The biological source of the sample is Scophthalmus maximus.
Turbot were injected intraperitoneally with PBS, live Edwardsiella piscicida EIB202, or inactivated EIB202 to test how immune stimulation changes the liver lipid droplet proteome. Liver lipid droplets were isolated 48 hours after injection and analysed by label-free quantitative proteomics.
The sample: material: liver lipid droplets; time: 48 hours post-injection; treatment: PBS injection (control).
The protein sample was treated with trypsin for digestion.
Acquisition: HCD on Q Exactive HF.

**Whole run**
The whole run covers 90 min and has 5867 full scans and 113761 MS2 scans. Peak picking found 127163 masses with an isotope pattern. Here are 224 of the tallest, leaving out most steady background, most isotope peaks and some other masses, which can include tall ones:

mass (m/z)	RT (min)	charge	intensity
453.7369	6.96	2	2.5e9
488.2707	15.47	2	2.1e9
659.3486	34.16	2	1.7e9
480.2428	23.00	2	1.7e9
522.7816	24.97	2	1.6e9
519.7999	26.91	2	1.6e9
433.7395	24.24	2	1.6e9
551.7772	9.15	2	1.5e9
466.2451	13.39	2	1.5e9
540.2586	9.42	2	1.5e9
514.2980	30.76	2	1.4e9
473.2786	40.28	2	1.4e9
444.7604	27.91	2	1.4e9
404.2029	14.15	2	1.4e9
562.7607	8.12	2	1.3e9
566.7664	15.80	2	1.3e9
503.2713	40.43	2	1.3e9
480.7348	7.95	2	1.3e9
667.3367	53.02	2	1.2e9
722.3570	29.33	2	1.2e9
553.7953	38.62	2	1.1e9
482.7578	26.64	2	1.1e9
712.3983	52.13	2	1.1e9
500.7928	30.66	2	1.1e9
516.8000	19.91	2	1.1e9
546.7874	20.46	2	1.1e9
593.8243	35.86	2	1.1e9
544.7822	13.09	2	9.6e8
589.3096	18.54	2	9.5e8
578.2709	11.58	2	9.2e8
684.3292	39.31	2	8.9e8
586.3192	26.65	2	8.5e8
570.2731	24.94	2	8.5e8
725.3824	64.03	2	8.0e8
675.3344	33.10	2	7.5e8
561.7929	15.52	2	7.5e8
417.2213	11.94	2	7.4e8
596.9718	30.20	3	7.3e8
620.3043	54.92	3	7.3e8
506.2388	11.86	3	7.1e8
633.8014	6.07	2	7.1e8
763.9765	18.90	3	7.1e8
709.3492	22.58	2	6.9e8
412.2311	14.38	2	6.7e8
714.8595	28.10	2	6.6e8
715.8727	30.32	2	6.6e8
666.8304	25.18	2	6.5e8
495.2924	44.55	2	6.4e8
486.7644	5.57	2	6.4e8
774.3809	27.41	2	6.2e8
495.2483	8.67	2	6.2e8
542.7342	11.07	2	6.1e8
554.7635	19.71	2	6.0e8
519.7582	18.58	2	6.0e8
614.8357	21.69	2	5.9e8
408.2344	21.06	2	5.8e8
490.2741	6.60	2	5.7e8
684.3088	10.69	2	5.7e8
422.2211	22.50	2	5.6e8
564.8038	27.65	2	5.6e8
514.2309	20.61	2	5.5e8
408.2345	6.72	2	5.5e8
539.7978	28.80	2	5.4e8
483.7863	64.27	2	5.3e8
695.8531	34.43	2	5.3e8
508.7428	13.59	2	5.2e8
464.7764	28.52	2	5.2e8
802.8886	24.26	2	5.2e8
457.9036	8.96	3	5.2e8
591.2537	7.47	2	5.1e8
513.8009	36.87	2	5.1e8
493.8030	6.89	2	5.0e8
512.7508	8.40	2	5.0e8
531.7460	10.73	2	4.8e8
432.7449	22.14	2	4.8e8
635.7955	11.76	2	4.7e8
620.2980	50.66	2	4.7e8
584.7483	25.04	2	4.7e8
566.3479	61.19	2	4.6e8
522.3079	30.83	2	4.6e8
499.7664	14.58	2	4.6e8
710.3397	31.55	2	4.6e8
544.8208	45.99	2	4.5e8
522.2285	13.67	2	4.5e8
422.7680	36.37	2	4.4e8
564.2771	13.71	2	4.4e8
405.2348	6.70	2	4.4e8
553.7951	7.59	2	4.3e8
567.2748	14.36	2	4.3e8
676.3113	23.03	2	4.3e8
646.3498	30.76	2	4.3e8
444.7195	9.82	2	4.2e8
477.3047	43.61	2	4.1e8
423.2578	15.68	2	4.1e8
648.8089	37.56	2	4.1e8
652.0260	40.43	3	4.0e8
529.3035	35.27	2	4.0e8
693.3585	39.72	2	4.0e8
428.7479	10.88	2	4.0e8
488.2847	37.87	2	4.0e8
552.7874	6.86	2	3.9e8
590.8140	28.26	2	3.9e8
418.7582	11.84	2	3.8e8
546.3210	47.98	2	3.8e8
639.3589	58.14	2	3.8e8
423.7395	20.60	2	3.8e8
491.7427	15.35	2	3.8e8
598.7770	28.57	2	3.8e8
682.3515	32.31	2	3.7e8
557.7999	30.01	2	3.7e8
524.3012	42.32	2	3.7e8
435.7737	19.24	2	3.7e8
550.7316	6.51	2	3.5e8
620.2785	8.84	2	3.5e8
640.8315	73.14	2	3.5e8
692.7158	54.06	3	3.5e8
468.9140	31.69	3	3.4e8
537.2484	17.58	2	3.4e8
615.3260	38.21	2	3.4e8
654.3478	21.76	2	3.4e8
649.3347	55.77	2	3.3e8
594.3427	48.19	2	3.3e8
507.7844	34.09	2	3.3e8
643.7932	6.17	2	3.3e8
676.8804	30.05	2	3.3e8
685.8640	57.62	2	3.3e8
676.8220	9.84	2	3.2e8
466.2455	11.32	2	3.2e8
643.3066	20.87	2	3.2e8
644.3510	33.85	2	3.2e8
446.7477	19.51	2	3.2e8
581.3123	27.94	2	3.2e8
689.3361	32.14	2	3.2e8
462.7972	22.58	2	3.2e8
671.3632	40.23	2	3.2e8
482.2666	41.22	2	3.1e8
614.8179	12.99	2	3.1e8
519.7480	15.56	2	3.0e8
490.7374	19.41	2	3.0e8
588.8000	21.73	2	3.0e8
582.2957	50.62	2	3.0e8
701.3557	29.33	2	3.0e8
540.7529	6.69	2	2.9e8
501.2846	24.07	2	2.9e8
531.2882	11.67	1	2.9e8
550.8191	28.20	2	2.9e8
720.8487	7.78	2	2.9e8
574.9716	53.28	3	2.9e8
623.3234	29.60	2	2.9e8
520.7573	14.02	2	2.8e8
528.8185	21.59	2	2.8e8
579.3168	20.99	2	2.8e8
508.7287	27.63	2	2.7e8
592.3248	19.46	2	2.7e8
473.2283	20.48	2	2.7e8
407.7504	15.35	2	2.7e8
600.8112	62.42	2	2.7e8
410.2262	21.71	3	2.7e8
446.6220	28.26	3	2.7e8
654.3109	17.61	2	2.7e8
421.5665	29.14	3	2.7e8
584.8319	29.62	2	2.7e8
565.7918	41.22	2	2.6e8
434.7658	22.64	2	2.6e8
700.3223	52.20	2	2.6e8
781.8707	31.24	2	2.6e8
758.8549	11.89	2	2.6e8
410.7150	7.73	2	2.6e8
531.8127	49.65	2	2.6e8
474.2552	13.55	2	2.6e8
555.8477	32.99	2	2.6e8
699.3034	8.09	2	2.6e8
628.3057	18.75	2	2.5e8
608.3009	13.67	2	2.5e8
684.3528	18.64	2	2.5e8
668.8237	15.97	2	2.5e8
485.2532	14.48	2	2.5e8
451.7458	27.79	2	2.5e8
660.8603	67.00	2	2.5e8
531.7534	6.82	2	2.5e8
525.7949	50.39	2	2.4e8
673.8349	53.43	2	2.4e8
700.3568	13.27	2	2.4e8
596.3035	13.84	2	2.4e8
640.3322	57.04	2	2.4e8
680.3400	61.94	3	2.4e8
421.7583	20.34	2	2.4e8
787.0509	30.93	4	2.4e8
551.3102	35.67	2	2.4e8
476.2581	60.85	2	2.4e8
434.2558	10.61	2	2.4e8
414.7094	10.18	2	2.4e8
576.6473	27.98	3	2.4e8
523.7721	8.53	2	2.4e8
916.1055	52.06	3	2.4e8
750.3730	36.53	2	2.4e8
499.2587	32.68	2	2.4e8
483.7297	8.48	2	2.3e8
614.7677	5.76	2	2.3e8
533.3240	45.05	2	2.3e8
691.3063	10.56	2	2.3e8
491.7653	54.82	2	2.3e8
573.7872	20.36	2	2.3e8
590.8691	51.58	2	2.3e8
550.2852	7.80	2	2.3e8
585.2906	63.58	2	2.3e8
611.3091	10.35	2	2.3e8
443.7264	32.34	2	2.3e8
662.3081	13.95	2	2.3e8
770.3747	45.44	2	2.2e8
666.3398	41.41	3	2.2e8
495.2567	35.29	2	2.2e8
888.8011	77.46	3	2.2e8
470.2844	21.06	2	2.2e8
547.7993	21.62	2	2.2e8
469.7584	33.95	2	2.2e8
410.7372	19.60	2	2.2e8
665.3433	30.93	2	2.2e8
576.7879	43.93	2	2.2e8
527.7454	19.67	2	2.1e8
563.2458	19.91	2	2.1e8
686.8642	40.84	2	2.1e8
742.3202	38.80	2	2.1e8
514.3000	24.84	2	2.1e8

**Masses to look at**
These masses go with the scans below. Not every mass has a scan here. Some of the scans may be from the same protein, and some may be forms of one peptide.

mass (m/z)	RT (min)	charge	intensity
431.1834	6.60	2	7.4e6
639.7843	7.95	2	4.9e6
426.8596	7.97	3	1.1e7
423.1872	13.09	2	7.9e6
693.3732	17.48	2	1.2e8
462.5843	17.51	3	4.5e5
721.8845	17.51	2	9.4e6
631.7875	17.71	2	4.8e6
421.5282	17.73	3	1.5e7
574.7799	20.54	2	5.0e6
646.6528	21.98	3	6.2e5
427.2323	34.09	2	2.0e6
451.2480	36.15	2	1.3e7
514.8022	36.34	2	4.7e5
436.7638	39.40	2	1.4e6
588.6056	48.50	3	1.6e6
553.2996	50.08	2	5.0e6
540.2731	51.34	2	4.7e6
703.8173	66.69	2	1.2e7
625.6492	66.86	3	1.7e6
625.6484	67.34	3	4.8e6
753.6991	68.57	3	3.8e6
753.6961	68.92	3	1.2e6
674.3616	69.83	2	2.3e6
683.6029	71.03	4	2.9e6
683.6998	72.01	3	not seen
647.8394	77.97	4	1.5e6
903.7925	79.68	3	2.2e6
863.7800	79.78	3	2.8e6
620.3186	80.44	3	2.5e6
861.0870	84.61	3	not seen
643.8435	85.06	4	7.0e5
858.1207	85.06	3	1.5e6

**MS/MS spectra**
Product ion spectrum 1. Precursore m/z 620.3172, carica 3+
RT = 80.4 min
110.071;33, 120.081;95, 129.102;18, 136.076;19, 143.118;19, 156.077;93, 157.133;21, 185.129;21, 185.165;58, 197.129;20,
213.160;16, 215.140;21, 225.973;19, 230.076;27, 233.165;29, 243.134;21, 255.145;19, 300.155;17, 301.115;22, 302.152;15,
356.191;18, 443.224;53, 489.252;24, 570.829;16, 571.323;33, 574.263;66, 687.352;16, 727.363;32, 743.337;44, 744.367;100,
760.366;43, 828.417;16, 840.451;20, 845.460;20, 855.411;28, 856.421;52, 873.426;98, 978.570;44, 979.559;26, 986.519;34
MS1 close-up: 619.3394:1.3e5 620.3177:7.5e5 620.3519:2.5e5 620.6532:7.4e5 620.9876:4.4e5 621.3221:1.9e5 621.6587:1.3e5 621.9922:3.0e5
Identified fragments: 744.367 is y7+, 873.426 is y8+, 120.081 is imm. F, 156.077 is y1+, 574.263 is y5+, 185.165 is a2+, 443.224 is y4+, 856.421 is b8-NH3+, 743.337 is b7-NH3+, 760.366 is b7+, 986.519 is b9+, 110.071 is imm. H, 855.411 is y8-H2O+, 230.076 is int. ND, 243.134 is int. IE, 215.140 is int. IE-CO, 255.145 is y2+, 356.191 is y3+, 300.155 is int. IEG, 213.160 is b2+, 687.352 is y6+, 302.152 is int. GLM
Plausible peptides:
- VINDNFGIIEGLMSTVH 99%
Source protein: Glyceraldehyde-3-phosphate dehydrogenase (GADPH, A0A142K3N8)

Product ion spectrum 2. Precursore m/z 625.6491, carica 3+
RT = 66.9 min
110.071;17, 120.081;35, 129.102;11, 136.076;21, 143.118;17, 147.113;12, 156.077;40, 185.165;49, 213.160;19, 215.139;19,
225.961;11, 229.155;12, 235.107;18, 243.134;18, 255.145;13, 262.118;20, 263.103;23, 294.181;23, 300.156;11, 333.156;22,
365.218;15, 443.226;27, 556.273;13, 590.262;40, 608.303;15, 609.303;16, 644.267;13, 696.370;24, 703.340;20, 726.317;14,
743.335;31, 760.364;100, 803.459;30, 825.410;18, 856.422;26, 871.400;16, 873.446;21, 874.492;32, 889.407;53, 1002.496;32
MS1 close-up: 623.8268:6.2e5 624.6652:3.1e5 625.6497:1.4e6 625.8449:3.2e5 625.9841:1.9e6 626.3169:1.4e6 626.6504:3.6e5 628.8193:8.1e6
Against scan 1, the neutral mass is about 16.00 Da heavier. Shared peaks include scan 1's b2+, b7+, y1+, y2+ and y4+. Moved by the same mass: that scan's y5+ to 590.262, y8+ to 889.407.
Identified fragments: 760.364 is b7+, 889.407 is y8+, 185.165 is a2+, 590.262 is y5+, 156.077 is y1+, 120.081 is imm. F, 1002.496 is y9+, 743.335 is b7-NH3+, 443.226 is y4+, 856.422 is b8-NH3+, 696.370 is y7-CH4SO+, 873.446 is b8+, 262.118 is int. NF, 703.340 is b6+, 215.139 is int. IE-CO, 213.160 is b2+, 825.410 is y8-CH4SO+, 243.134 is int. IE, 110.071 is imm. H, 871.400 is y8-H2O+, 255.145 is y2+, 556.273 is b5+, 300.156 is int. IEG
Plausible peptides:
- VINDNFGIIEGLM[+15.9949]STVH 99%
Source protein: Glyceraldehyde-3-phosphate dehydrogenase (GADPH, A0A142K3N8)

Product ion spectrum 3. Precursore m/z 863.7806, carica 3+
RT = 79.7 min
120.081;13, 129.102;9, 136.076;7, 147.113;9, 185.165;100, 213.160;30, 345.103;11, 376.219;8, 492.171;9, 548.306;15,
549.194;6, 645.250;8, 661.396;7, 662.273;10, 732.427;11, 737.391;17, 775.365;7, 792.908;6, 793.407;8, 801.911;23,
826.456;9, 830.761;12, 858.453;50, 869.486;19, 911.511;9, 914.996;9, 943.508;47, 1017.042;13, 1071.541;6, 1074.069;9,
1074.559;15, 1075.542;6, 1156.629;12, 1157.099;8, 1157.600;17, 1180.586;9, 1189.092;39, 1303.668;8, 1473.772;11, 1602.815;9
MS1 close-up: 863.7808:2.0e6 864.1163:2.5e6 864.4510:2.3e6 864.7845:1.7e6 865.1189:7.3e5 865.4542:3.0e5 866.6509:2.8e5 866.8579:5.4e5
Identified fragments: 185.165 is a2+, 858.453 is y16++, 943.508 is y18++, 1189.092 is y22++, 213.160 is b2+, 801.911 is y15++, 869.486 is y8+, 737.391 is y14++, 1074.559 is y20++, 548.306 is y5+, 1017.042 is y19++, 120.081 is imm. F, 830.761 is y23+++, 1156.629 is y11+, 345.103 is int. NDN[+0.9840], 732.427 is y7+, 1473.772 is y14+, 1180.586 is y22-NH3++, 147.113 is y1+, 914.996 is y17++, 826.456 is y16-CH4SO++, 1602.815 is y15+, 129.102 is y1-H2O+, 492.171 is int. NDN[+0.9840]F, 911.511 is y18-CH4SO++, 376.219 is y3+, 1303.668 is y12+, 793.407 is y15-H2O++ M+1, 792.908 is y15-H2O++
Plausible peptides:
- VINDN[+0.9840]FGIIEGLM[+15.9949]STVHAITATQK 75%
- VIN[+0.9840]DNFGIIEGLM[+15.9949]STVHAITATQK 25%
Source protein: Glyceraldehyde-3-phosphate dehydrogenase (GADPH, A0A142K3N8)

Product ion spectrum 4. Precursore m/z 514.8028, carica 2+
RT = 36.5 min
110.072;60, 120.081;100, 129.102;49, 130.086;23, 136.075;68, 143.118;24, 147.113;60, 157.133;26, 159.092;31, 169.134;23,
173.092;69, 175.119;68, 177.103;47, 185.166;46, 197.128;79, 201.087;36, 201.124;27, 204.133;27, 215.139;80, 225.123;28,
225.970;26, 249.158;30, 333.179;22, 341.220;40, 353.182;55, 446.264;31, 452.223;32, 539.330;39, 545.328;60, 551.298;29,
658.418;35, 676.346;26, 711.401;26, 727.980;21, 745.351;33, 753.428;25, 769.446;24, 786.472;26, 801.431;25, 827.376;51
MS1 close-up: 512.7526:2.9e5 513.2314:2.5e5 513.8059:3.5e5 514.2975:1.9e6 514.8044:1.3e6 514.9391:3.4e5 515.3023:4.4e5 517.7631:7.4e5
Identified fragments: 215.139 is a2+, 147.113 is y1+, 545.328 is y5+, 353.182 is b3-H2O+, 129.102 is y1-H2O+, 341.220 is int. QLV, 658.418 is y6+, 446.264 is y4+, 225.123 is b2-H2O+, 204.133 is y2+, 786.472 is y7+, 769.446 is y7-NH3+, 130.086 is y1-NH3+, 333.179 is y3+
Plausible peptides:
- EIQLVLEGK 99%
Source protein: a variant or close relative of ATP-dependent zinc metalloprotease YME1L1 (YME1L1, A0A2U9CWF6)

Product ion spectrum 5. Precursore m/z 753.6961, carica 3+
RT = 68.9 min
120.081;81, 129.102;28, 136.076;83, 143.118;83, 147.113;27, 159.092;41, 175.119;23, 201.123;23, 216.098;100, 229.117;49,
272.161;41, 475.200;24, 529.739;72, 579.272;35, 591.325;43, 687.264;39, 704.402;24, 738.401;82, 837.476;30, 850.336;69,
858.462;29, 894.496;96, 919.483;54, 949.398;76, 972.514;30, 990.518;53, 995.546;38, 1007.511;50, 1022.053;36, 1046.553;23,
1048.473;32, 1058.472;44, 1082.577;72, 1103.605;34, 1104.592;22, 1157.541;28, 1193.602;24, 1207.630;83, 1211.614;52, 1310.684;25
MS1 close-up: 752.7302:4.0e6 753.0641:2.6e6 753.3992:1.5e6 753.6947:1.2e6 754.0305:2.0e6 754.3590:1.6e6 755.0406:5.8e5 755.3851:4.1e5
Identified fragments: 894.496 is y8+, 136.076 is imm. Y, 738.401 is y6+, 120.081 is imm. F, 949.398 is b9+, 1082.577 is y10+, 850.336 is b8+, 1211.614 is y11+, 229.117 is int. VE, 591.325 is y5+, 159.092 is imm. W, 687.264 is b7+, 995.546 is y9+, 1048.473 is b10+, 837.476 is y7+, 129.102 is y1-H2O+, 147.113 is y1+, 1310.684 is y12+, 1193.602 is y11-H2O+, 201.123 is int. VE-CO
Plausible peptides:
- WGDAGAEYVVESTGVFTTIEK 99%
Source protein: Glyceraldehyde-3-phosphate dehydrogenase (GADPH, A0A142K3N8)

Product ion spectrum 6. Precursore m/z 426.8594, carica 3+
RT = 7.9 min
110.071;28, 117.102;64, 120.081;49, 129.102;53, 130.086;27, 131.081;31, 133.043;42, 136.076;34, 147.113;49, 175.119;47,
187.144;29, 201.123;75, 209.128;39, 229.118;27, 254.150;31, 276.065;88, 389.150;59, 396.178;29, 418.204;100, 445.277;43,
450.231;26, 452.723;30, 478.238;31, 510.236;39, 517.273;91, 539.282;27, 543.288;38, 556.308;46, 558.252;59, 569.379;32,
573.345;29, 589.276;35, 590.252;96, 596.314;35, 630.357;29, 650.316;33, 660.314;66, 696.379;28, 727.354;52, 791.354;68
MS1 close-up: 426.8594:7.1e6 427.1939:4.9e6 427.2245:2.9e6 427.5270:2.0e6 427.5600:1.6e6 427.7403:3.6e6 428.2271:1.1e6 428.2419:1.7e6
Identified fragments: 590.252 is y10++, 791.354 is y7+, 660.314 is y6+, 558.252 is y10-CH4SO++, 389.150 is int. C[+57.0215]DL, 129.102 is y1-H2O+, 727.354 is y7-CH4SO+, 147.113 is y1+, 133.043 is imm. C(cam), 510.236 is y9++, 589.276 is y5+, 596.314 is y6-CH4SO+, 478.238 is y9-CH4SO++, 452.723 is y8++, 396.178 is y7++, 110.071 is imm. H, 130.086 is y1-NH3+
Plausible peptides:
- VC[+57.0215]DLMAHM[+15.9949]ASK 99%
Source protein: Glyceraldehyde-3-phosphate dehydrogenase (GADPH, A0A142K3N8)
Another precursor seems to contribute: KYTEQLVNER/3 at m/z 427.22, with 175.119 is y1+, 418.204 is y3+, 517.273 is y4+, 630.357 is y5+, 650.316 is b5+

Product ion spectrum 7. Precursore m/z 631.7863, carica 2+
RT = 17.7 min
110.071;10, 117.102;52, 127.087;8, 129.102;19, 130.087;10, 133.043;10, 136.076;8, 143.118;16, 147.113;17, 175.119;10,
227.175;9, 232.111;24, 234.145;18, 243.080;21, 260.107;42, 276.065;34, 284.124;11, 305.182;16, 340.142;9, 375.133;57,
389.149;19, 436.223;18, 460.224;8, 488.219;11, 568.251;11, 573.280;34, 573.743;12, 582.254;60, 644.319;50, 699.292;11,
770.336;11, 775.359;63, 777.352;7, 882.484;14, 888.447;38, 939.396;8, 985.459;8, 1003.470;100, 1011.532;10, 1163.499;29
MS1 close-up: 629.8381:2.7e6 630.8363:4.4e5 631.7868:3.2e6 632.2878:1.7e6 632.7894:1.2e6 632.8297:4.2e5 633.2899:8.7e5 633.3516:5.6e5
Against scan 6, the neutral mass is about 16.00 Da lighter. Shared peaks include that scan's y1+. Shifted by that mass, divided by the ion's charge: that scan's y5+ to 573.280, y6+ to 644.319, y7+ to 775.359, y10++ to 582.254.
Identified fragments: 1003.470 is y9+, 775.359 is y7+, 582.254 is y10++, 375.133 is b3+, 644.319 is y6+, 260.107 is b2+, 888.447 is y8+, 276.065 is int. C[+57.0215]D, 573.280 is y5+, 1163.499 is y10+, 232.111 is a2+, 389.149 is int. C[+57.0215]DL, 129.102 is y1-H2O+, 234.145 is y2+, 436.223 is y4+, 147.113 is y1+, 305.182 is y3+, 573.743 is y10-NH3++, 488.219 is b4+, 130.087 is y1-NH3+, 133.043 is imm. C(cam), 110.071 is imm. H, 340.142 is int. MAH, 985.459 is y9-H2O+, 460.224 is a4+
Plausible peptides:
- VC[+57.0215]DLMAHMASK 99%
Source protein: Glyceraldehyde-3-phosphate dehydrogenase (GADPH, A0A142K3N8)

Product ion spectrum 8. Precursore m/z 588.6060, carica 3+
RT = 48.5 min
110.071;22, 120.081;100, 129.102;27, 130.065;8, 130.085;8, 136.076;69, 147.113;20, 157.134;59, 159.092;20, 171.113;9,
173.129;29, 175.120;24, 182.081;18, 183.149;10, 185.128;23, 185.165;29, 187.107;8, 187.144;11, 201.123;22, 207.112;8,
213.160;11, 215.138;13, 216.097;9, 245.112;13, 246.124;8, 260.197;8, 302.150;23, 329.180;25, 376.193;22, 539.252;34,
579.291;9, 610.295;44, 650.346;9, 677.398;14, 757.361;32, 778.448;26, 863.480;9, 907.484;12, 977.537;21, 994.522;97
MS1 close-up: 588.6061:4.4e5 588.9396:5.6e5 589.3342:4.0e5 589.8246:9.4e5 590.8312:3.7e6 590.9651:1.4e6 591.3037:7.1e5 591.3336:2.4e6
Identified fragments: 120.081 is imm. F, 136.076 is imm. Y, 610.295 is y5+, 539.252 is y4+, 757.361 is y6+, 185.165 is a2+, 175.120 is y1+, 376.193 is y3+, 159.092 is imm. W, 213.160 is b2+
Plausible peptides:
- LVSWYDNEFAYSNR 90%
Source protein: Glyceraldehyde-3-phosphate dehydrogenase (GADPH, A0A142K3N8)

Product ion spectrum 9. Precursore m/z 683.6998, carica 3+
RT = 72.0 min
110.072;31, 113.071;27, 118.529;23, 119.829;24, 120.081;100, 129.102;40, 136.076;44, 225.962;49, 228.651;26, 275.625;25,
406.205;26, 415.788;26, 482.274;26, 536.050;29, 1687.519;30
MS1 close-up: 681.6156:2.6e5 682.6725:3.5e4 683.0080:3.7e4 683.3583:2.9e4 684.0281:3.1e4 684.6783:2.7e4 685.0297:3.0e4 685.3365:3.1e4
Identified fragments: none
Plausible peptides: unknown

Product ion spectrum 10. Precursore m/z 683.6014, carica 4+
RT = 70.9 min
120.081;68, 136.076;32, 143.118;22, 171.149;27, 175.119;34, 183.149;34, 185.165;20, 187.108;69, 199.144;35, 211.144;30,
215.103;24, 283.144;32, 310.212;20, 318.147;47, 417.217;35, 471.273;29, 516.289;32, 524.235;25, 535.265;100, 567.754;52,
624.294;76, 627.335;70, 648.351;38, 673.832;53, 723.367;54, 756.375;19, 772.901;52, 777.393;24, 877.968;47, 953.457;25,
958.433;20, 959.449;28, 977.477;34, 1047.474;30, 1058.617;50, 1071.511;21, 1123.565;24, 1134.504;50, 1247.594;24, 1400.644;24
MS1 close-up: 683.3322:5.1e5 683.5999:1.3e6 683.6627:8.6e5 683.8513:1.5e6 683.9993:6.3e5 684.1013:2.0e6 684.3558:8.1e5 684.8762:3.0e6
Identified fragments: 624.294 is y11++, 627.335 is y5+, 120.081 is imm. F, 723.367 is y13++, 673.832 is y12++, 772.901 is y14++, 567.754 is y10++, 1134.504 is y10+, 877.968 is y16++, 318.147 is b3+, 199.144 is int. VV, 417.217 is b4+, 977.477 is b10+, 183.149 is int. PI-CO, 175.119 is y1+, 516.289 is b5+, 1047.474 is y9+, 211.144 is int. PI, 959.449 is b10-H2O+, 171.149 is int. VV-CO, 524.235 is y9++, 1247.594 is y11+, 143.118 is a2+, 310.212 is int. PIV, 756.375 is y6+
Plausible peptides:
- GLM[+15.9949]VVTGSESPIVVVLSGSM[+15.9949]EPAFHR 99%
Source protein: Signal peptidase complex catalytic subunit SEC11 (SMAX5B_013193, A0A2U9BDF5)
Another precursor seems to contribute: DVQTTFHEIAEEIGGM[+15.9949]VR/3 at m/z 683.33, with 215.103 is b2+, 535.265 is y5+, 648.351 is y6+, 777.393 is y7+, 958.433 is b8+, 1071.511 is b9+, 1400.644 is b12+

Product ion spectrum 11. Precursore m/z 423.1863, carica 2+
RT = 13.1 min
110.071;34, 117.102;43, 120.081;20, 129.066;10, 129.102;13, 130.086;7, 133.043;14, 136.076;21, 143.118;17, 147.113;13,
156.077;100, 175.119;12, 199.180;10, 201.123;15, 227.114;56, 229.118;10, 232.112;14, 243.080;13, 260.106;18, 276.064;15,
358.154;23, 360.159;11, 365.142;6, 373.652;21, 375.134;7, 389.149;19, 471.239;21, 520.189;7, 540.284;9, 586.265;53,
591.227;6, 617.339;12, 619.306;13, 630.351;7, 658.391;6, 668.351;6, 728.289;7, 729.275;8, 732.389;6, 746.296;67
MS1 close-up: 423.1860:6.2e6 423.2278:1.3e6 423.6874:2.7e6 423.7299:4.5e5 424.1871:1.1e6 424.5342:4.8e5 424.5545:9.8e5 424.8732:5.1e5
Compared with scan 7, the neutral mass is about 417.20 Da lighter. The peaks in common include that scan's b2+ and b3+. Shifted by that mass: that scan's y5+ to 156.077 (y1+ here), y6+ to 227.114 (y2+ here), y7+ to 358.154 (y3+ here), y8+ to 471.239 (y4+ here), y9+ to 586.265 (y5+ here).
Identified fragments: 156.077 is y1+, 746.296 is y6+, 227.114 is y2+, 586.265 is y5+, 110.071 is imm. H, 358.154 is y3+, 471.239 is y4+, 373.652 is y6++, 389.149 is int. C[+57.0215]DL, 260.106 is b2+, 276.064 is int. C[+57.0215]D, 201.123 is int. DL-CO, 232.112 is a2+, 133.043 is imm. C(cam), 360.159 is int. DLM, 229.118 is int. DL, 375.134 is b3+, 728.289 is y6-H2O+, 520.189 is int. C[+57.0215]DLM
Plausible peptides:
- VC[+57.0215]DLMAH 99%
Source protein: Glyceraldehyde-3-phosphate dehydrogenase (GADPH, A0A142K3N8)

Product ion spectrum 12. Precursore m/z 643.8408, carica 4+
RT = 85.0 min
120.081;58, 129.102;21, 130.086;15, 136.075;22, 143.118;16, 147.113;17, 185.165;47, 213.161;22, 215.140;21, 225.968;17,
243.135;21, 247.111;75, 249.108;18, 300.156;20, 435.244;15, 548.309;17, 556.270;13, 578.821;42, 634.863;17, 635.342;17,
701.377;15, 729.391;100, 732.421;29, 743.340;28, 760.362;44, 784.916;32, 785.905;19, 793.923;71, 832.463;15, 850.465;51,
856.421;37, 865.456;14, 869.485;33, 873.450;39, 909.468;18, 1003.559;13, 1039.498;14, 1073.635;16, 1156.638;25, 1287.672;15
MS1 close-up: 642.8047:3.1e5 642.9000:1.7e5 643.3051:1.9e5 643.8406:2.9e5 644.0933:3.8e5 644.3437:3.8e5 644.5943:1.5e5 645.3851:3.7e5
Compared with scan 1, this peptide measures about 713.40 Da heavier. Shared peaks include that scan's b2+ and b7+. Moved by the same mass: scan 1's y1+ to 869.485 (y8+ here), y4+ to 1156.638 (y11+ here), y5+ to 1287.672 (y12+ here).
Identified fragments: 729.391 is y14++, 793.923 is y15++, 120.081 is imm. F, 850.465 is y16++, 185.165 is a2+, 760.362 is b7+, 578.821 is y11++, 873.450 is b8+, 856.421 is b8-NH3+, 869.485 is y8+, 784.916 is y15-H2O++, 732.421 is y7+, 743.340 is b7-NH3+, 1156.638 is y11+, 213.161 is b2+, 129.102 is y1-H2O+, 215.140 is int. IT, 243.135 is int. IE, 300.156 is int. IEG, 147.113 is y1+, 548.309 is y5+, 635.342 is y12-H2O++, 1287.672 is y12+, 435.244 is y8++, 130.086 is y1-NH3+, 556.270 is b5+
Plausible peptides:
- VINDNFGIIEGLMSTVHAITATQK 99%
Source protein: Glyceraldehyde-3-phosphate dehydrogenase (GADPH, A0A142K3N8)

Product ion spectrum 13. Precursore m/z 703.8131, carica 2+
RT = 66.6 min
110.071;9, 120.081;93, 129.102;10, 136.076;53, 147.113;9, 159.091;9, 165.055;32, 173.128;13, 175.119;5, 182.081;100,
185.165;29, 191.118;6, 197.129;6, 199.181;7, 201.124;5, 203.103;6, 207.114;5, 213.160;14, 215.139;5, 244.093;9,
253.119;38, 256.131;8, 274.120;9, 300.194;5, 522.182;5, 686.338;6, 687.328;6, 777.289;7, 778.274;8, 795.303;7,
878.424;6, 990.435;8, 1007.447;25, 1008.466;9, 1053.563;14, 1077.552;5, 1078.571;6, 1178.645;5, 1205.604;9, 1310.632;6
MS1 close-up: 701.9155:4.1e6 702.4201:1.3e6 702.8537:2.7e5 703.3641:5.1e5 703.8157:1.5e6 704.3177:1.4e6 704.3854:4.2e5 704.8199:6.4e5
Identified fragments: 182.081 is y1+, 120.081 is imm. F, 136.076 is imm. Y, 253.119 is y2+, 185.165 is a2+, 1007.447 is b8+, 213.160 is b2+, 159.091 is imm. W, 274.120 is int. SW, 244.093 is int. NE, 522.182 is int. YDNE, 300.194 is b3+
Plausible peptides:
- LVSWYDNEFAY 99%
Source protein: Glyceraldehyde-3-phosphate dehydrogenase (GADPH, A0A142K3N8)

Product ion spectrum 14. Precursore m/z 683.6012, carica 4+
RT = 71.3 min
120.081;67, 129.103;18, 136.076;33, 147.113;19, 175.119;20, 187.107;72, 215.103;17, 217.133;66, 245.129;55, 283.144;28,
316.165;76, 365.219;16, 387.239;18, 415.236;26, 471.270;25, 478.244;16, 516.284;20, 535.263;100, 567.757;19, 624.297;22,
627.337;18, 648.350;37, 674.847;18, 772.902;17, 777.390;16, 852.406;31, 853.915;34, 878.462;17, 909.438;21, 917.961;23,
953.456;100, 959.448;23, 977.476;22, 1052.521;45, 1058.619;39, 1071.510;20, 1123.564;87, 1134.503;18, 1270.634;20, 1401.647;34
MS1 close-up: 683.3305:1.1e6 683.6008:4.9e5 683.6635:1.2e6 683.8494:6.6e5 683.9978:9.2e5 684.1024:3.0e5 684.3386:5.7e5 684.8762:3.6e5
The same precursor as scan 10 and at about the same time. Shared peaks include scan 10's b5+, y1+, y5+, y10+, y10++, y11++ and y14++.
Identified fragments: 120.081 is imm. F, 959.448 is b10-H2O+, 624.297 is y11++, 175.119 is y1+, 516.284 is b5+, 567.757 is y10++, 627.337 is y5+, 1134.503 is y10+, 772.902 is y14++
Plausible peptides:
- GLM[+15.9949]VVTGSESPIVVVLSGSM[+15.9949]EPAFHR 90%
Source protein: Signal peptidase complex catalytic subunit SEC11 (SMAX5B_013193, A0A2U9BDF5)
Another precursor seems to contribute: DVQTTFHEIAEEIGGM[+15.9949]VR/3 at m/z 683.33, with 215.103 is b2+, 478.244 is y4+, 648.350 is y6+, 777.390 is y7+, 977.476 is y9+, 1071.510 is b9+

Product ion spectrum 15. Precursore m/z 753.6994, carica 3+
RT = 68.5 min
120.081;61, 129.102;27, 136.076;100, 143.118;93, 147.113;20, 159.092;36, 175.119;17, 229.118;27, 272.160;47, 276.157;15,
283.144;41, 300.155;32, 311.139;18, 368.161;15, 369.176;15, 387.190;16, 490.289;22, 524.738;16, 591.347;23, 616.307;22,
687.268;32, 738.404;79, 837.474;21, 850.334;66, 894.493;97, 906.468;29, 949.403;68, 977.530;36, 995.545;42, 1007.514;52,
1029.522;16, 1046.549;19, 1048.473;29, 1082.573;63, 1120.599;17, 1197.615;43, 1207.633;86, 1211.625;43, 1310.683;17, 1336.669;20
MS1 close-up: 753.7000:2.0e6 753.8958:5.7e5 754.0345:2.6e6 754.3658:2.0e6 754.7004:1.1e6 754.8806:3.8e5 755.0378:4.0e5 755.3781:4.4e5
The same precursor as scan 5 and at about the same time. The peaks in common include that scan's y1+, y6+, y7+, y8+, y9+, y10+, y11+ and y12+.
Identified fragments: 136.076 is imm. Y, 894.493 is y8+, 738.404 is y6+, 949.403 is b9+, 850.334 is b8+, 1082.573 is y10+, 120.081 is imm. F, 1211.625 is y11+, 995.545 is y9+, 977.530 is y9-H2O+, 159.092 is imm. W, 687.268 is b7+, 906.468 is y17-H2O++, 1048.473 is b10+, 129.102 is y1-H2O+, 229.118 is int. VE, 490.289 is y4+, 837.474 is y7+, 147.113 is y1+, 1310.683 is y12+, 276.157 is y2+
Plausible peptides:
- WGDAGAEYVVESTGVFTTIEK 99%
Source protein: Glyceraldehyde-3-phosphate dehydrogenase (GADPH, A0A142K3N8)

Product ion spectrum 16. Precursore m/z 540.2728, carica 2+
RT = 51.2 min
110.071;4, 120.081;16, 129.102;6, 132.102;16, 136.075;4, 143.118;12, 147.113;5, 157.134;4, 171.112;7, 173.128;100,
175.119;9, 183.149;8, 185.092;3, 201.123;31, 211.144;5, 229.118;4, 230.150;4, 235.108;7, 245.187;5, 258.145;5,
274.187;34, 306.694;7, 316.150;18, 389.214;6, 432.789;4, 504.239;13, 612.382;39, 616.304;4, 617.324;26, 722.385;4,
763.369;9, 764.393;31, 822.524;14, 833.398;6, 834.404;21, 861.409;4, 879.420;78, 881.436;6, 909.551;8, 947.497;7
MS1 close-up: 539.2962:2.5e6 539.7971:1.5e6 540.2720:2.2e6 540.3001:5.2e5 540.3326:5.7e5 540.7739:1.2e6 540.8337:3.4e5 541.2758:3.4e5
Identified fragments: 173.128 is a2+, 879.420 is y7+, 274.187 is y2+, 764.393 is y6+, 201.123 is b2+, 617.324 is y5+, 316.150 is b3+, 120.081 is imm. F, 504.239 is y4+, 175.119 is y1+, 389.214 is y3+, 229.118 is int. LD, 861.409 is y7-H2O+
Plausible peptides:
- SLDFLDDVR 99%
Source protein: Signal peptidase complex catalytic subunit SEC11 (SMAX5B_013193, A0A2U9BDF5)

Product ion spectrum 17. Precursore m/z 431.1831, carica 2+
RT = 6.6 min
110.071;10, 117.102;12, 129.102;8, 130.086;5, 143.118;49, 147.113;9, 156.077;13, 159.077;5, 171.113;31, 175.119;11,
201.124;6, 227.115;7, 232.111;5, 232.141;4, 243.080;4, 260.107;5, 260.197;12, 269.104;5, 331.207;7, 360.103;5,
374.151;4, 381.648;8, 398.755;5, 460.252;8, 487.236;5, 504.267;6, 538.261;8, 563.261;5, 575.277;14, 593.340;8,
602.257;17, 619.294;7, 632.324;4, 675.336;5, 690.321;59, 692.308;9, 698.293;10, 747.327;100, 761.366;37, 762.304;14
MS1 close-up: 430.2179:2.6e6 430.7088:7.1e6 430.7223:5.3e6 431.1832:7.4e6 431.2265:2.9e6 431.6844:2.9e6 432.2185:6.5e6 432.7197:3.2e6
Against scan 11, this peptide measures about 15.99 Da heavier. The peaks in common include that scan's b2+, y1+ and y2+. Moved by the same mass, divided by the ion's charge: that scan's y3+ to 374.151, y4+ to 487.236, y5+ to 602.257, y6+ to 762.304, y6++ to 381.648.
Identified fragments: 602.257 is y5+, 762.304 is y6+, 156.077 is y1+, 698.293 is y6-CH4SO+, 110.071 is imm. H, 381.648 is y6++, 538.261 is y5-CH4SO+, 227.115 is y2+, 232.111 is a2+, 260.107 is b2+, 487.236 is y4+, 374.151 is y3+
Plausible peptides:
- VC[+57.0215]DLM[+15.9949]AH 99%
Source protein: Glyceraldehyde-3-phosphate dehydrogenase (GADPH, A0A142K3N8)

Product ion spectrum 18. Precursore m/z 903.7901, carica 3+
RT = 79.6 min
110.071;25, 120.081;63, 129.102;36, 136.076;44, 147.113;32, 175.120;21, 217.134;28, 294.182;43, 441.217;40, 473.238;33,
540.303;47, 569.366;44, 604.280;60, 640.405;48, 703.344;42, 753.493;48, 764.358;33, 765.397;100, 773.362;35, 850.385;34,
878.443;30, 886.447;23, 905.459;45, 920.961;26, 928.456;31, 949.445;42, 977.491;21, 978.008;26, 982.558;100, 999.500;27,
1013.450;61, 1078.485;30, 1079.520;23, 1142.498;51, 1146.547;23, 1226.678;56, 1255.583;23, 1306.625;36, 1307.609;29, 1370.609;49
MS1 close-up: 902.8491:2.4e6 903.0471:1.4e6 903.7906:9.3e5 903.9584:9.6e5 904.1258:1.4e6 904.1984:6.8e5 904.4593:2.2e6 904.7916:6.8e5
Identified fragments: 982.558 is b9+, 120.081 is imm. F, 1013.450 is y7+, 604.280 is y4+, 1226.678 is b11+, 1142.498 is y8+, 1370.609 is y10+, 640.405 is b6+, 753.493 is b7+, 136.076 is imm. Y, 569.366 is b5+, 294.182 is y2+, 949.445 is y7-CH4SO+, 703.344 is y5+, 441.217 is y3+, 129.102 is y1-H2O+, 850.385 is y6+, 473.238 is int. DPFI, 147.113 is y1+, 1255.583 is y9+
Plausible peptides:
- KVEIVAINDPFIDLEYM[+15.9949]VYM[+15.9949]FK 99%
Source protein: Glyceraldehyde-3-phosphate dehydrogenase (GADPH, A0A142K3N8)

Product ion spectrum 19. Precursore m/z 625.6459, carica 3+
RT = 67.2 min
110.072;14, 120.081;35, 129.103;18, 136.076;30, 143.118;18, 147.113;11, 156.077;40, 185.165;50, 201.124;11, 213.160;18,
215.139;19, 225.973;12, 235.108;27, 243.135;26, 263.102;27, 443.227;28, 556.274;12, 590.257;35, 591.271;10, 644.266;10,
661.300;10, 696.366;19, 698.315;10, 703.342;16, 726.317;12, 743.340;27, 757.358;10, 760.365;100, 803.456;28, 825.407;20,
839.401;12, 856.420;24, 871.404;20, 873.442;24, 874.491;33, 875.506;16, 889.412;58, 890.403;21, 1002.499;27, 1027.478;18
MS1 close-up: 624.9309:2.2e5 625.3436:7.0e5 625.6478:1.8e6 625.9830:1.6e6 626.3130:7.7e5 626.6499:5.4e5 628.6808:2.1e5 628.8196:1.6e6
The same precursor as scan 2 and at about the same time. Recurring here: scan 2's b6+, b7+, b8+, y1+, y4+, y5+, y8+ and y9+.
Identified fragments: 760.365 is b7+, 889.412 is y8+, 185.165 is a2+, 156.077 is y1+, 120.081 is imm. F, 590.257 is y5+, 443.227 is y4+, 1002.499 is y9+, 743.340 is b7-NH3+, 243.135 is int. IE, 873.442 is b8+, 856.420 is b8-NH3+, 825.407 is y8-CH4SO+, 871.404 is y8-H2O+, 696.366 is y7-CH4SO+, 215.139 is int. IE-CO, 213.160 is b2+, 703.342 is b6+, 110.072 is imm. H, 556.274 is b5+, 201.124 is int. TV
Plausible peptides:
- VINDNFGIIEGLM[+15.9949]STVH 99%
Source protein: Glyceraldehyde-3-phosphate dehydrogenase (GADPH, A0A142K3N8)

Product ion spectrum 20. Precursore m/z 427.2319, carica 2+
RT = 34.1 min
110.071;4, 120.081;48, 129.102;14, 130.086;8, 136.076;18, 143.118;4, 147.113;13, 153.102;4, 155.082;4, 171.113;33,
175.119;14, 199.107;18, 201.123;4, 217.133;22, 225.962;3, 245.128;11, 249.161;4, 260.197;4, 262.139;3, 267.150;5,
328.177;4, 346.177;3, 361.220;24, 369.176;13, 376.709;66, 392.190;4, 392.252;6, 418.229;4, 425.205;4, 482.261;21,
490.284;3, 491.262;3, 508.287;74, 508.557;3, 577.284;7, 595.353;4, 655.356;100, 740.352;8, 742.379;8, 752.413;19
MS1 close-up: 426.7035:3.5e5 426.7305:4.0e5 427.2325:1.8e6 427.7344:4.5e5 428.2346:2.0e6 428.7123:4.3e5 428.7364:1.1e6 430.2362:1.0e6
Identified fragments: 655.356 is y5+, 508.287 is y4+, 376.709 is y6++, 120.081 is imm. F, 171.113 is a2+, 361.220 is y3+, 217.133 is int. PF-CO, 752.413 is y6+, 199.107 is b2+, 175.119 is y1+, 245.128 is int. PF, 418.229 is precursor-H2O++, 346.177 is b3+, 491.262 is y4-NH3+
Plausible peptides:
- TPFFSVR 99%
Source protein: ATP-dependent zinc metalloprotease YME1L1 (YME1L1, A0A2U9CWF6)

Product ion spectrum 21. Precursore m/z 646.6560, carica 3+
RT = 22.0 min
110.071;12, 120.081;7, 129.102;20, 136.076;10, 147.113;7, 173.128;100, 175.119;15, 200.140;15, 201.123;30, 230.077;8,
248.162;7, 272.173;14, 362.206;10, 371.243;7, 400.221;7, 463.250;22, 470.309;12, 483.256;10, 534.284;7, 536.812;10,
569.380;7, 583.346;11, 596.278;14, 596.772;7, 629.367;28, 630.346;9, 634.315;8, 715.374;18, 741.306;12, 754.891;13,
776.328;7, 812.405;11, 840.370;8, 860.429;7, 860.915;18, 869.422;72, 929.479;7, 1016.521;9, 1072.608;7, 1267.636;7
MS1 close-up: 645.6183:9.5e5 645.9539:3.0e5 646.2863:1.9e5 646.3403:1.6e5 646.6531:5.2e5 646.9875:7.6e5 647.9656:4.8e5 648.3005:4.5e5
Identified fragments: 173.128 is a2+, 869.422 is y15++, 201.123 is b2+, 860.915 is y15-NH3++, 175.119 is y1+, 272.173 is y2+, 754.891 is y13++, 110.071 is imm. H, 470.309 is y4+, 812.405 is y14++, 1016.521 is y9+, 634.315 is y11++, 230.077 is int. ND, 569.380 is y5+, 929.479 is y8+, 860.429 is y15-H2O++, 1267.636 is y11+, 371.243 is y3+
Plausible peptides:
- TVNDLQNHSC[+57.0215]AEVVVPR 99%
Source protein: Insulin-like growth factor 2 mRNA binding protein 3 (IGF2BP3, A0A8D3ATX6)

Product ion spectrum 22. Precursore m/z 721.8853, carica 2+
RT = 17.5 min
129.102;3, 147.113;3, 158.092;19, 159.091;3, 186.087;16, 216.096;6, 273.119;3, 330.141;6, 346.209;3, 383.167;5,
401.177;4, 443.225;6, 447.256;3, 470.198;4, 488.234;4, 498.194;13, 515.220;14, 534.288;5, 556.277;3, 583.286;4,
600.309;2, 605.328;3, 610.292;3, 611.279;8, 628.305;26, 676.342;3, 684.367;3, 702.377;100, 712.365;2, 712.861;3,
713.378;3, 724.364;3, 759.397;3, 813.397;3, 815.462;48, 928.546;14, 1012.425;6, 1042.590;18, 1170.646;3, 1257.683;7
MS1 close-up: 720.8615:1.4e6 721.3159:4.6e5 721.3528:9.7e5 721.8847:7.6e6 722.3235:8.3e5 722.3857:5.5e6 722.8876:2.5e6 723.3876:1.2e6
Identified fragments: 702.377 is y8+, 815.462 is y9+, 628.305 is b6+, 158.092 is a2+, 1042.590 is y11+, 186.087 is b2+, 928.546 is y10+, 515.220 is b5+, 498.194 is b5-NH3+, 611.279 is b6-NH3+, 1257.683 is y13+, 330.141 is int. SQN, 216.096 is int. SQ, 443.225 is int. SQNI, 383.167 is b4-H2O+, 534.288 is y6+, 401.177 is b4+, 129.102 is y1-H2O+, 273.119 is b3+, 610.292 is b6-H2O+, 147.113 is y1+, 684.367 is y8-H2O+, 447.256 is y5+, 724.364 is b7-NH3+, 605.328 is y7+, 346.209 is y4+, 1170.646 is y12+, 600.309 is a6+
Plausible peptides:
- [+57.0215]-GASQNIIPASTGAAK 60%
Source protein: Glyceraldehyde-3-phosphate dehydrogenase (GADPH, A0A142K3N8), if the peptide is right

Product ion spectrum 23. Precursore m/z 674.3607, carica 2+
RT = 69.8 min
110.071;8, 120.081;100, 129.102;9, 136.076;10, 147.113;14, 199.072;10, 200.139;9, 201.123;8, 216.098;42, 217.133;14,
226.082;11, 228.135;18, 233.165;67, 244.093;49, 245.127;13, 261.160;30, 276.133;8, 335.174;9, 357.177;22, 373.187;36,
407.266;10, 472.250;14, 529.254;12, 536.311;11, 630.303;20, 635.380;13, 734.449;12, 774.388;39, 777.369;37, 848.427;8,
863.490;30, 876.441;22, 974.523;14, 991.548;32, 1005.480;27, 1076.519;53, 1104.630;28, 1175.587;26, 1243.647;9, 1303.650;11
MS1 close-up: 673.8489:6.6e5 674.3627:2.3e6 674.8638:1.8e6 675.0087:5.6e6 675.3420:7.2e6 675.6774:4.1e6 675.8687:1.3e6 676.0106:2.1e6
Identified fragments: 120.081 is imm. F, 244.093 is b2+, 216.098 is a2+, 991.548 is y8+, 863.490 is y7+, 1104.630 is y9+, 357.177 is b3+, 147.113 is y1+, 974.523 is y8-NH3+, 635.380 is y5+, 734.449 is y6+, 536.311 is y4+, 226.082 is b2-H2O+, 407.266 is y3+, 129.102 is y1-H2O+
Plausible peptides:
- NELQEVVEFLK 99%
Source protein: ATP-dependent zinc metalloprotease YME1L1 (YME1L1, A0A2U9CWF6)
Another precursor seems to contribute: FLSQPFQVAEVFTGHMGK/3 at m/z 675.01, with 261.160 is b2+, 335.174 is y3+, 529.254 is y5+, 630.303 is y6+, 777.369 is y7+, 848.427 is b7+, 876.441 is y8+, 1005.480 is y9+, 1076.519 is y10+, 1175.587 is y11+, 1303.650 is y12+

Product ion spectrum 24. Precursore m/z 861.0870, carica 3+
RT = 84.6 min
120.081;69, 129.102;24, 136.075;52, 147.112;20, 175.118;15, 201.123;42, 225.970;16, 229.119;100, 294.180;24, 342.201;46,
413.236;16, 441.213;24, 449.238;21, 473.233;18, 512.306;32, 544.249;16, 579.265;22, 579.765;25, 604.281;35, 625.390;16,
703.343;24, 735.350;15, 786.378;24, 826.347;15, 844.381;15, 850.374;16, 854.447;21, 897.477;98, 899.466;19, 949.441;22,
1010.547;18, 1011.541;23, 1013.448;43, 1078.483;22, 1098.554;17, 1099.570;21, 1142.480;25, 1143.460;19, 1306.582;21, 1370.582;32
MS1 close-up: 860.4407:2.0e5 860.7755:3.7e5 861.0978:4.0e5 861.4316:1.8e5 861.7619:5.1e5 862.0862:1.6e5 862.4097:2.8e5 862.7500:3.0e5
Against scan 18, the neutral mass is about 128.11 Da lighter. Shared peaks include that scan's y2+, y3+, y4+, y5+, y6+, y7+, y8+ and y10+. Moved by the same mass: that scan's b6+ to 512.306 (b5+ here), b7+ to 625.390 (b6+ here), b9+ to 854.447 (b8+ here).
Identified fragments: 229.119 is b2+, 120.081 is imm. F, 136.075 is imm. Y, 342.201 is b3+, 1013.448 is y7+, 201.123 is a2+, 604.281 is y4+, 1370.582 is y10+, 512.306 is b5+, 1142.480 is y8+, 294.180 is y2+, 703.343 is y5+, 441.213 is y3+, 129.102 is y1-H2O+, 786.378 is y6-CH4SO+, 949.441 is y7-CH4SO+, 1078.483 is y8-CH4SO+, 854.447 is b8+, 147.112 is y1+, 850.374 is y6+, 413.236 is int. EIVA, 625.390 is b6+
Plausible peptides:
- VEIVAINDPFIDLEYM[+15.9949]VYM[+15.9949]FK 90%
Source protein: Glyceraldehyde-3-phosphate dehydrogenase (GADPH, A0A142K3N8)

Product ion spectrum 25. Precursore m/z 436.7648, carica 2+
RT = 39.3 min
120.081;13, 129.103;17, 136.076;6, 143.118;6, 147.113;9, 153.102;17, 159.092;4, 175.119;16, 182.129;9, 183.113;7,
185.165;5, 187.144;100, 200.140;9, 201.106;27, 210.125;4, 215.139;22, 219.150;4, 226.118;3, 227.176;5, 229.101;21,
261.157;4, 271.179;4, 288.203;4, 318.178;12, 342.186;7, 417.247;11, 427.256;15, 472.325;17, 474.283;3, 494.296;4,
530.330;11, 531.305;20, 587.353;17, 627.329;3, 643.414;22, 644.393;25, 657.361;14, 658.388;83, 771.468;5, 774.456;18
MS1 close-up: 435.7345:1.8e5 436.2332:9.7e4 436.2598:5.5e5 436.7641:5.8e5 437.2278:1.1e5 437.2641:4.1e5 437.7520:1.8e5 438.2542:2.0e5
Identified fragments: 187.144 is a2+, 658.388 is y6+, 215.139 is b2+, 587.353 is y5+, 472.325 is y4+, 175.119 is y1+, 227.176 is int. LL, 771.468 is y7+, 288.203 is y2+, 271.179 is y2-NH3+
Plausible peptides:
- TLADALLR 95%
Source protein: ATP-dependent zinc metalloprotease YME1L1 (YME1L1, A0A2U9CWF6)

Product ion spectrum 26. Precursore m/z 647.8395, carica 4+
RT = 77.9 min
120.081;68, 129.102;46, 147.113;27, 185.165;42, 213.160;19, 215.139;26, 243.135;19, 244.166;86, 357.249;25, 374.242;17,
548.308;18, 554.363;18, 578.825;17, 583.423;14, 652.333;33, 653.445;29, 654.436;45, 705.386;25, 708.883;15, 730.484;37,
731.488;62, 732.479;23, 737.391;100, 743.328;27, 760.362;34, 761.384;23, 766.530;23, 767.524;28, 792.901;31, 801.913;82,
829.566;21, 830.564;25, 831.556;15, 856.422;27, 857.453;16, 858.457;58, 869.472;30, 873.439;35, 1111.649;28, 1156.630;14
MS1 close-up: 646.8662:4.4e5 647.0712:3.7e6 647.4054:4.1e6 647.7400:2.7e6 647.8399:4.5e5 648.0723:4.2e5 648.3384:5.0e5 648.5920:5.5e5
Against scan 12, this peptide measures about 15.99 Da heavier. The peaks in common include that scan's b2+, b7+, b8+, y1+, y5+, y8+, y11+ and y11++. Moved by the same mass, divided by the ion's charge: scan 12's y14++ to 737.391, y15++ to 801.913, y16++ to 858.457.
Identified fragments: 737.391 is y14++, 801.913 is y15++, 120.081 is imm. F, 858.457 is y16++, 129.102 is y1-H2O+, 185.165 is a2+, 873.439 is b8+, 760.362 is b7+, 652.333 is y12++, 792.901 is y15-H2O++, 869.472 is y8+, 743.328 is b7-NH3+, 147.113 is y1+, 856.422 is b8-NH3+, 215.139 is int. IT, 213.160 is b2+, 243.135 is int. IE, 548.308 is y5+, 578.825 is y11++, 708.883 is y13++, 1156.630 is y11+
Plausible peptides:
- VINDNFGIIEGLM[+15.9949]STVHAITATQK 90%
Source protein: Glyceraldehyde-3-phosphate dehydrogenase (GADPH, A0A142K3N8)

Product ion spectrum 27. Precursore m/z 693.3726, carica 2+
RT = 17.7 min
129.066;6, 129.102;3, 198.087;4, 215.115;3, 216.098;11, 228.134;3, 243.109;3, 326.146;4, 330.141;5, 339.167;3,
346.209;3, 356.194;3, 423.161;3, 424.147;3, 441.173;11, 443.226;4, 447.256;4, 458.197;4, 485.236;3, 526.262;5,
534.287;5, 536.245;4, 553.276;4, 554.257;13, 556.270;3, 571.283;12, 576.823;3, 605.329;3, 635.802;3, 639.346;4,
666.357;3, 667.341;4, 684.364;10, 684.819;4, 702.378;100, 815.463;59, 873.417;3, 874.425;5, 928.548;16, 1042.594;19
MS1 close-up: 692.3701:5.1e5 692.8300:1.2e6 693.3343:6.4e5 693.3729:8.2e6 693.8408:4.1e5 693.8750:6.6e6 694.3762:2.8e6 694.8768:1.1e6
Identified fragments: 702.378 is y8+, 815.463 is y9+, 1042.594 is y11+, 928.548 is y10+, 554.257 is b6-NH3+, 571.283 is b6+, 216.098 is b3+, 441.173 is b5-NH3+, 684.364 is b7+, 129.066 is b2+, 330.141 is int. SQN, 534.287 is y6+, 667.341 is b7-NH3+, 443.226 is int. SQNI, 198.087 is b3-H2O+, 326.146 is b4-H2O+, 553.276 is b6-H2O+, 447.256 is y5+, 458.197 is b5+, 356.194 is int. QNI, 129.102 is y1-H2O+, 346.209 is y4+, 666.357 is b7-H2O+, 605.329 is y7+, 243.109 is int. QN, 228.134 is int. NI, 576.823 is y12-H2O++, 485.236 is int. PASTGA, 215.115 is int. QN-CO
Plausible peptides:
- GASQNIIPASTGAAK 99%
Source protein: Glyceraldehyde-3-phosphate dehydrogenase (GADPH, A0A142K3N8)

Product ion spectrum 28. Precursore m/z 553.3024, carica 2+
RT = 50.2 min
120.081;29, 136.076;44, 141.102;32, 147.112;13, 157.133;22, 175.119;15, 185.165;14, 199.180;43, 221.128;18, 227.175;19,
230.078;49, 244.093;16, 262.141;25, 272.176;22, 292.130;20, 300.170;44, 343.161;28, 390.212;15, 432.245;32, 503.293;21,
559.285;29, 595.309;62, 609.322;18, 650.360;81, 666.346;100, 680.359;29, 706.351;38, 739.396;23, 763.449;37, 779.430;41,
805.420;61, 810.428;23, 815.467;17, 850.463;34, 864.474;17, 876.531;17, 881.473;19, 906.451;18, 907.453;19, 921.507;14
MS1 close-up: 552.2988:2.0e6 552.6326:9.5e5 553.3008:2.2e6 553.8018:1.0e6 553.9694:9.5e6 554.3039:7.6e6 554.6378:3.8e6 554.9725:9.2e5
Identified fragments: 650.360 is y5+, 230.078 is b2+, 763.449 is y6+, 120.081 is imm. F, 343.161 is b3+, 503.293 is y4+, 876.531 is y7+, 390.212 is y3+, 175.119 is y1+
Plausible peptides:
- [+57.0215]-GDLLFLTNR 65%
- GD[+57.0215]LLFLTNR 5%
Source protein: Signal peptidase complex catalytic subunit SEC11 (SMAX5B_013193, A0A2U9BDF5), if the peptide is right

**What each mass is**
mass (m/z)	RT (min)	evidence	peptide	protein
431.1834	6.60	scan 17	VC[+57.0215]DLM[+15.9949]AH	GADPH
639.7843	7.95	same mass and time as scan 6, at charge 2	VC[+57.0215]DLMAHM[+15.9949]ASK	GADPH
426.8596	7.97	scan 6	VC[+57.0215]DLMAHM[+15.9949]ASK	GADPH
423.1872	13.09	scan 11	VC[+57.0215]DLMAH	GADPH
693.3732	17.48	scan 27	GASQNIIPASTGAAK	GADPH
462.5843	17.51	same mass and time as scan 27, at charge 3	GASQNIIPASTGAAK	GADPH
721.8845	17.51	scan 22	[+57.0215]-GASQNIIPASTGAAK (uncertain)	GADPH, if the peptide is right
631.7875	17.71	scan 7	VC[+57.0215]DLMAHMASK	GADPH
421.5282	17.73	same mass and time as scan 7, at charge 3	VC[+57.0215]DLMAHMASK	GADPH
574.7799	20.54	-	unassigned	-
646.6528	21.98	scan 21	TVNDLQNHSC[+57.0215]AEVVVPR	IGF2BP3
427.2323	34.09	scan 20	TPFFSVR	YME1L1
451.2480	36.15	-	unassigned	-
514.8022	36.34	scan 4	EIQLVLEGK	a variant or close relative of YME1L1
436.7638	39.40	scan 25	TLADALLR	YME1L1
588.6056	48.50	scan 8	LVSWYDNEFAYSNR	GADPH
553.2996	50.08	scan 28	[+57.0215]-GDLLFLTNR (uncertain)	Signal peptidase complex catalytic subunit SEC11 (A0A2U9BDF5), if the peptide is right
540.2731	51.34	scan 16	SLDFLDDVR	Signal peptidase complex catalytic subunit SEC11 (A0A2U9BDF5)
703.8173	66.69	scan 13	LVSWYDNEFAY	GADPH
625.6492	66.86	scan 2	VINDNFGIIEGLM[+15.9949]STVH	GADPH
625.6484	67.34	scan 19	VINDNFGIIEGLM[+15.9949]STVH	GADPH
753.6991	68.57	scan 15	WGDAGAEYVVESTGVFTTIEK	GADPH
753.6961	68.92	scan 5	WGDAGAEYVVESTGVFTTIEK	GADPH
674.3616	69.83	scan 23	NELQEVVEFLK	YME1L1
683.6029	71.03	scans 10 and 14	GLM[+15.9949]VVTGSESPIVVVLSGSM[+15.9949]EPAFHR	Signal peptidase complex catalytic subunit SEC11 (A0A2U9BDF5)
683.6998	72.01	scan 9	unassigned	-
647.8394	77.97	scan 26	VINDNFGIIEGLM[+15.9949]STVHAITATQK	GADPH
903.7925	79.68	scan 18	KVEIVAINDPFIDLEYM[+15.9949]VYM[+15.9949]FK	GADPH
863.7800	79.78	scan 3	VINDN[+0.9840]FGIIEGLM[+15.9949]STVHAITATQK (site uncertain)	GADPH
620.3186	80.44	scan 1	VINDNFGIIEGLMSTVH	GADPH
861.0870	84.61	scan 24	VEIVAINDPFIDLEYM[+15.9949]VYM[+15.9949]FK	GADPH
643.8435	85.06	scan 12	VINDNFGIIEGLMSTVHAITATQK	GADPH
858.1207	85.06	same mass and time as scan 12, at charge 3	VINDNFGIIEGLMSTVHAITATQK	GADPH

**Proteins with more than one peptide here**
- Scans 1, 2, 3, 5, 6, 7, 8, 11, 12, 13, 15, 17, 18, 19, 24, 26 and 27: 10 peptides of Glyceraldehyde-3-phosphate dehydrogenase (GADPH, A0A142K3N8). These scans cover residues 25-46, 85-105, 161-184, 199-213 and 308-332 of its 333 residues. Scan 22 may belong here too.
- Scans 4, 20, 23 and 25: 4 peptides of ATP-dependent zinc metalloprotease YME1L1 (YME1L1, A0A2U9CWF6) or of its close relatives.
- Scans 10, 14 and 16: 2 peptides of Signal peptidase complex catalytic subunit SEC11 (SMAX5B_013193, A0A2U9BDF5). These scans cover residues 3-11 and 38-63 of its 554 residues. Scan 28 may belong here too.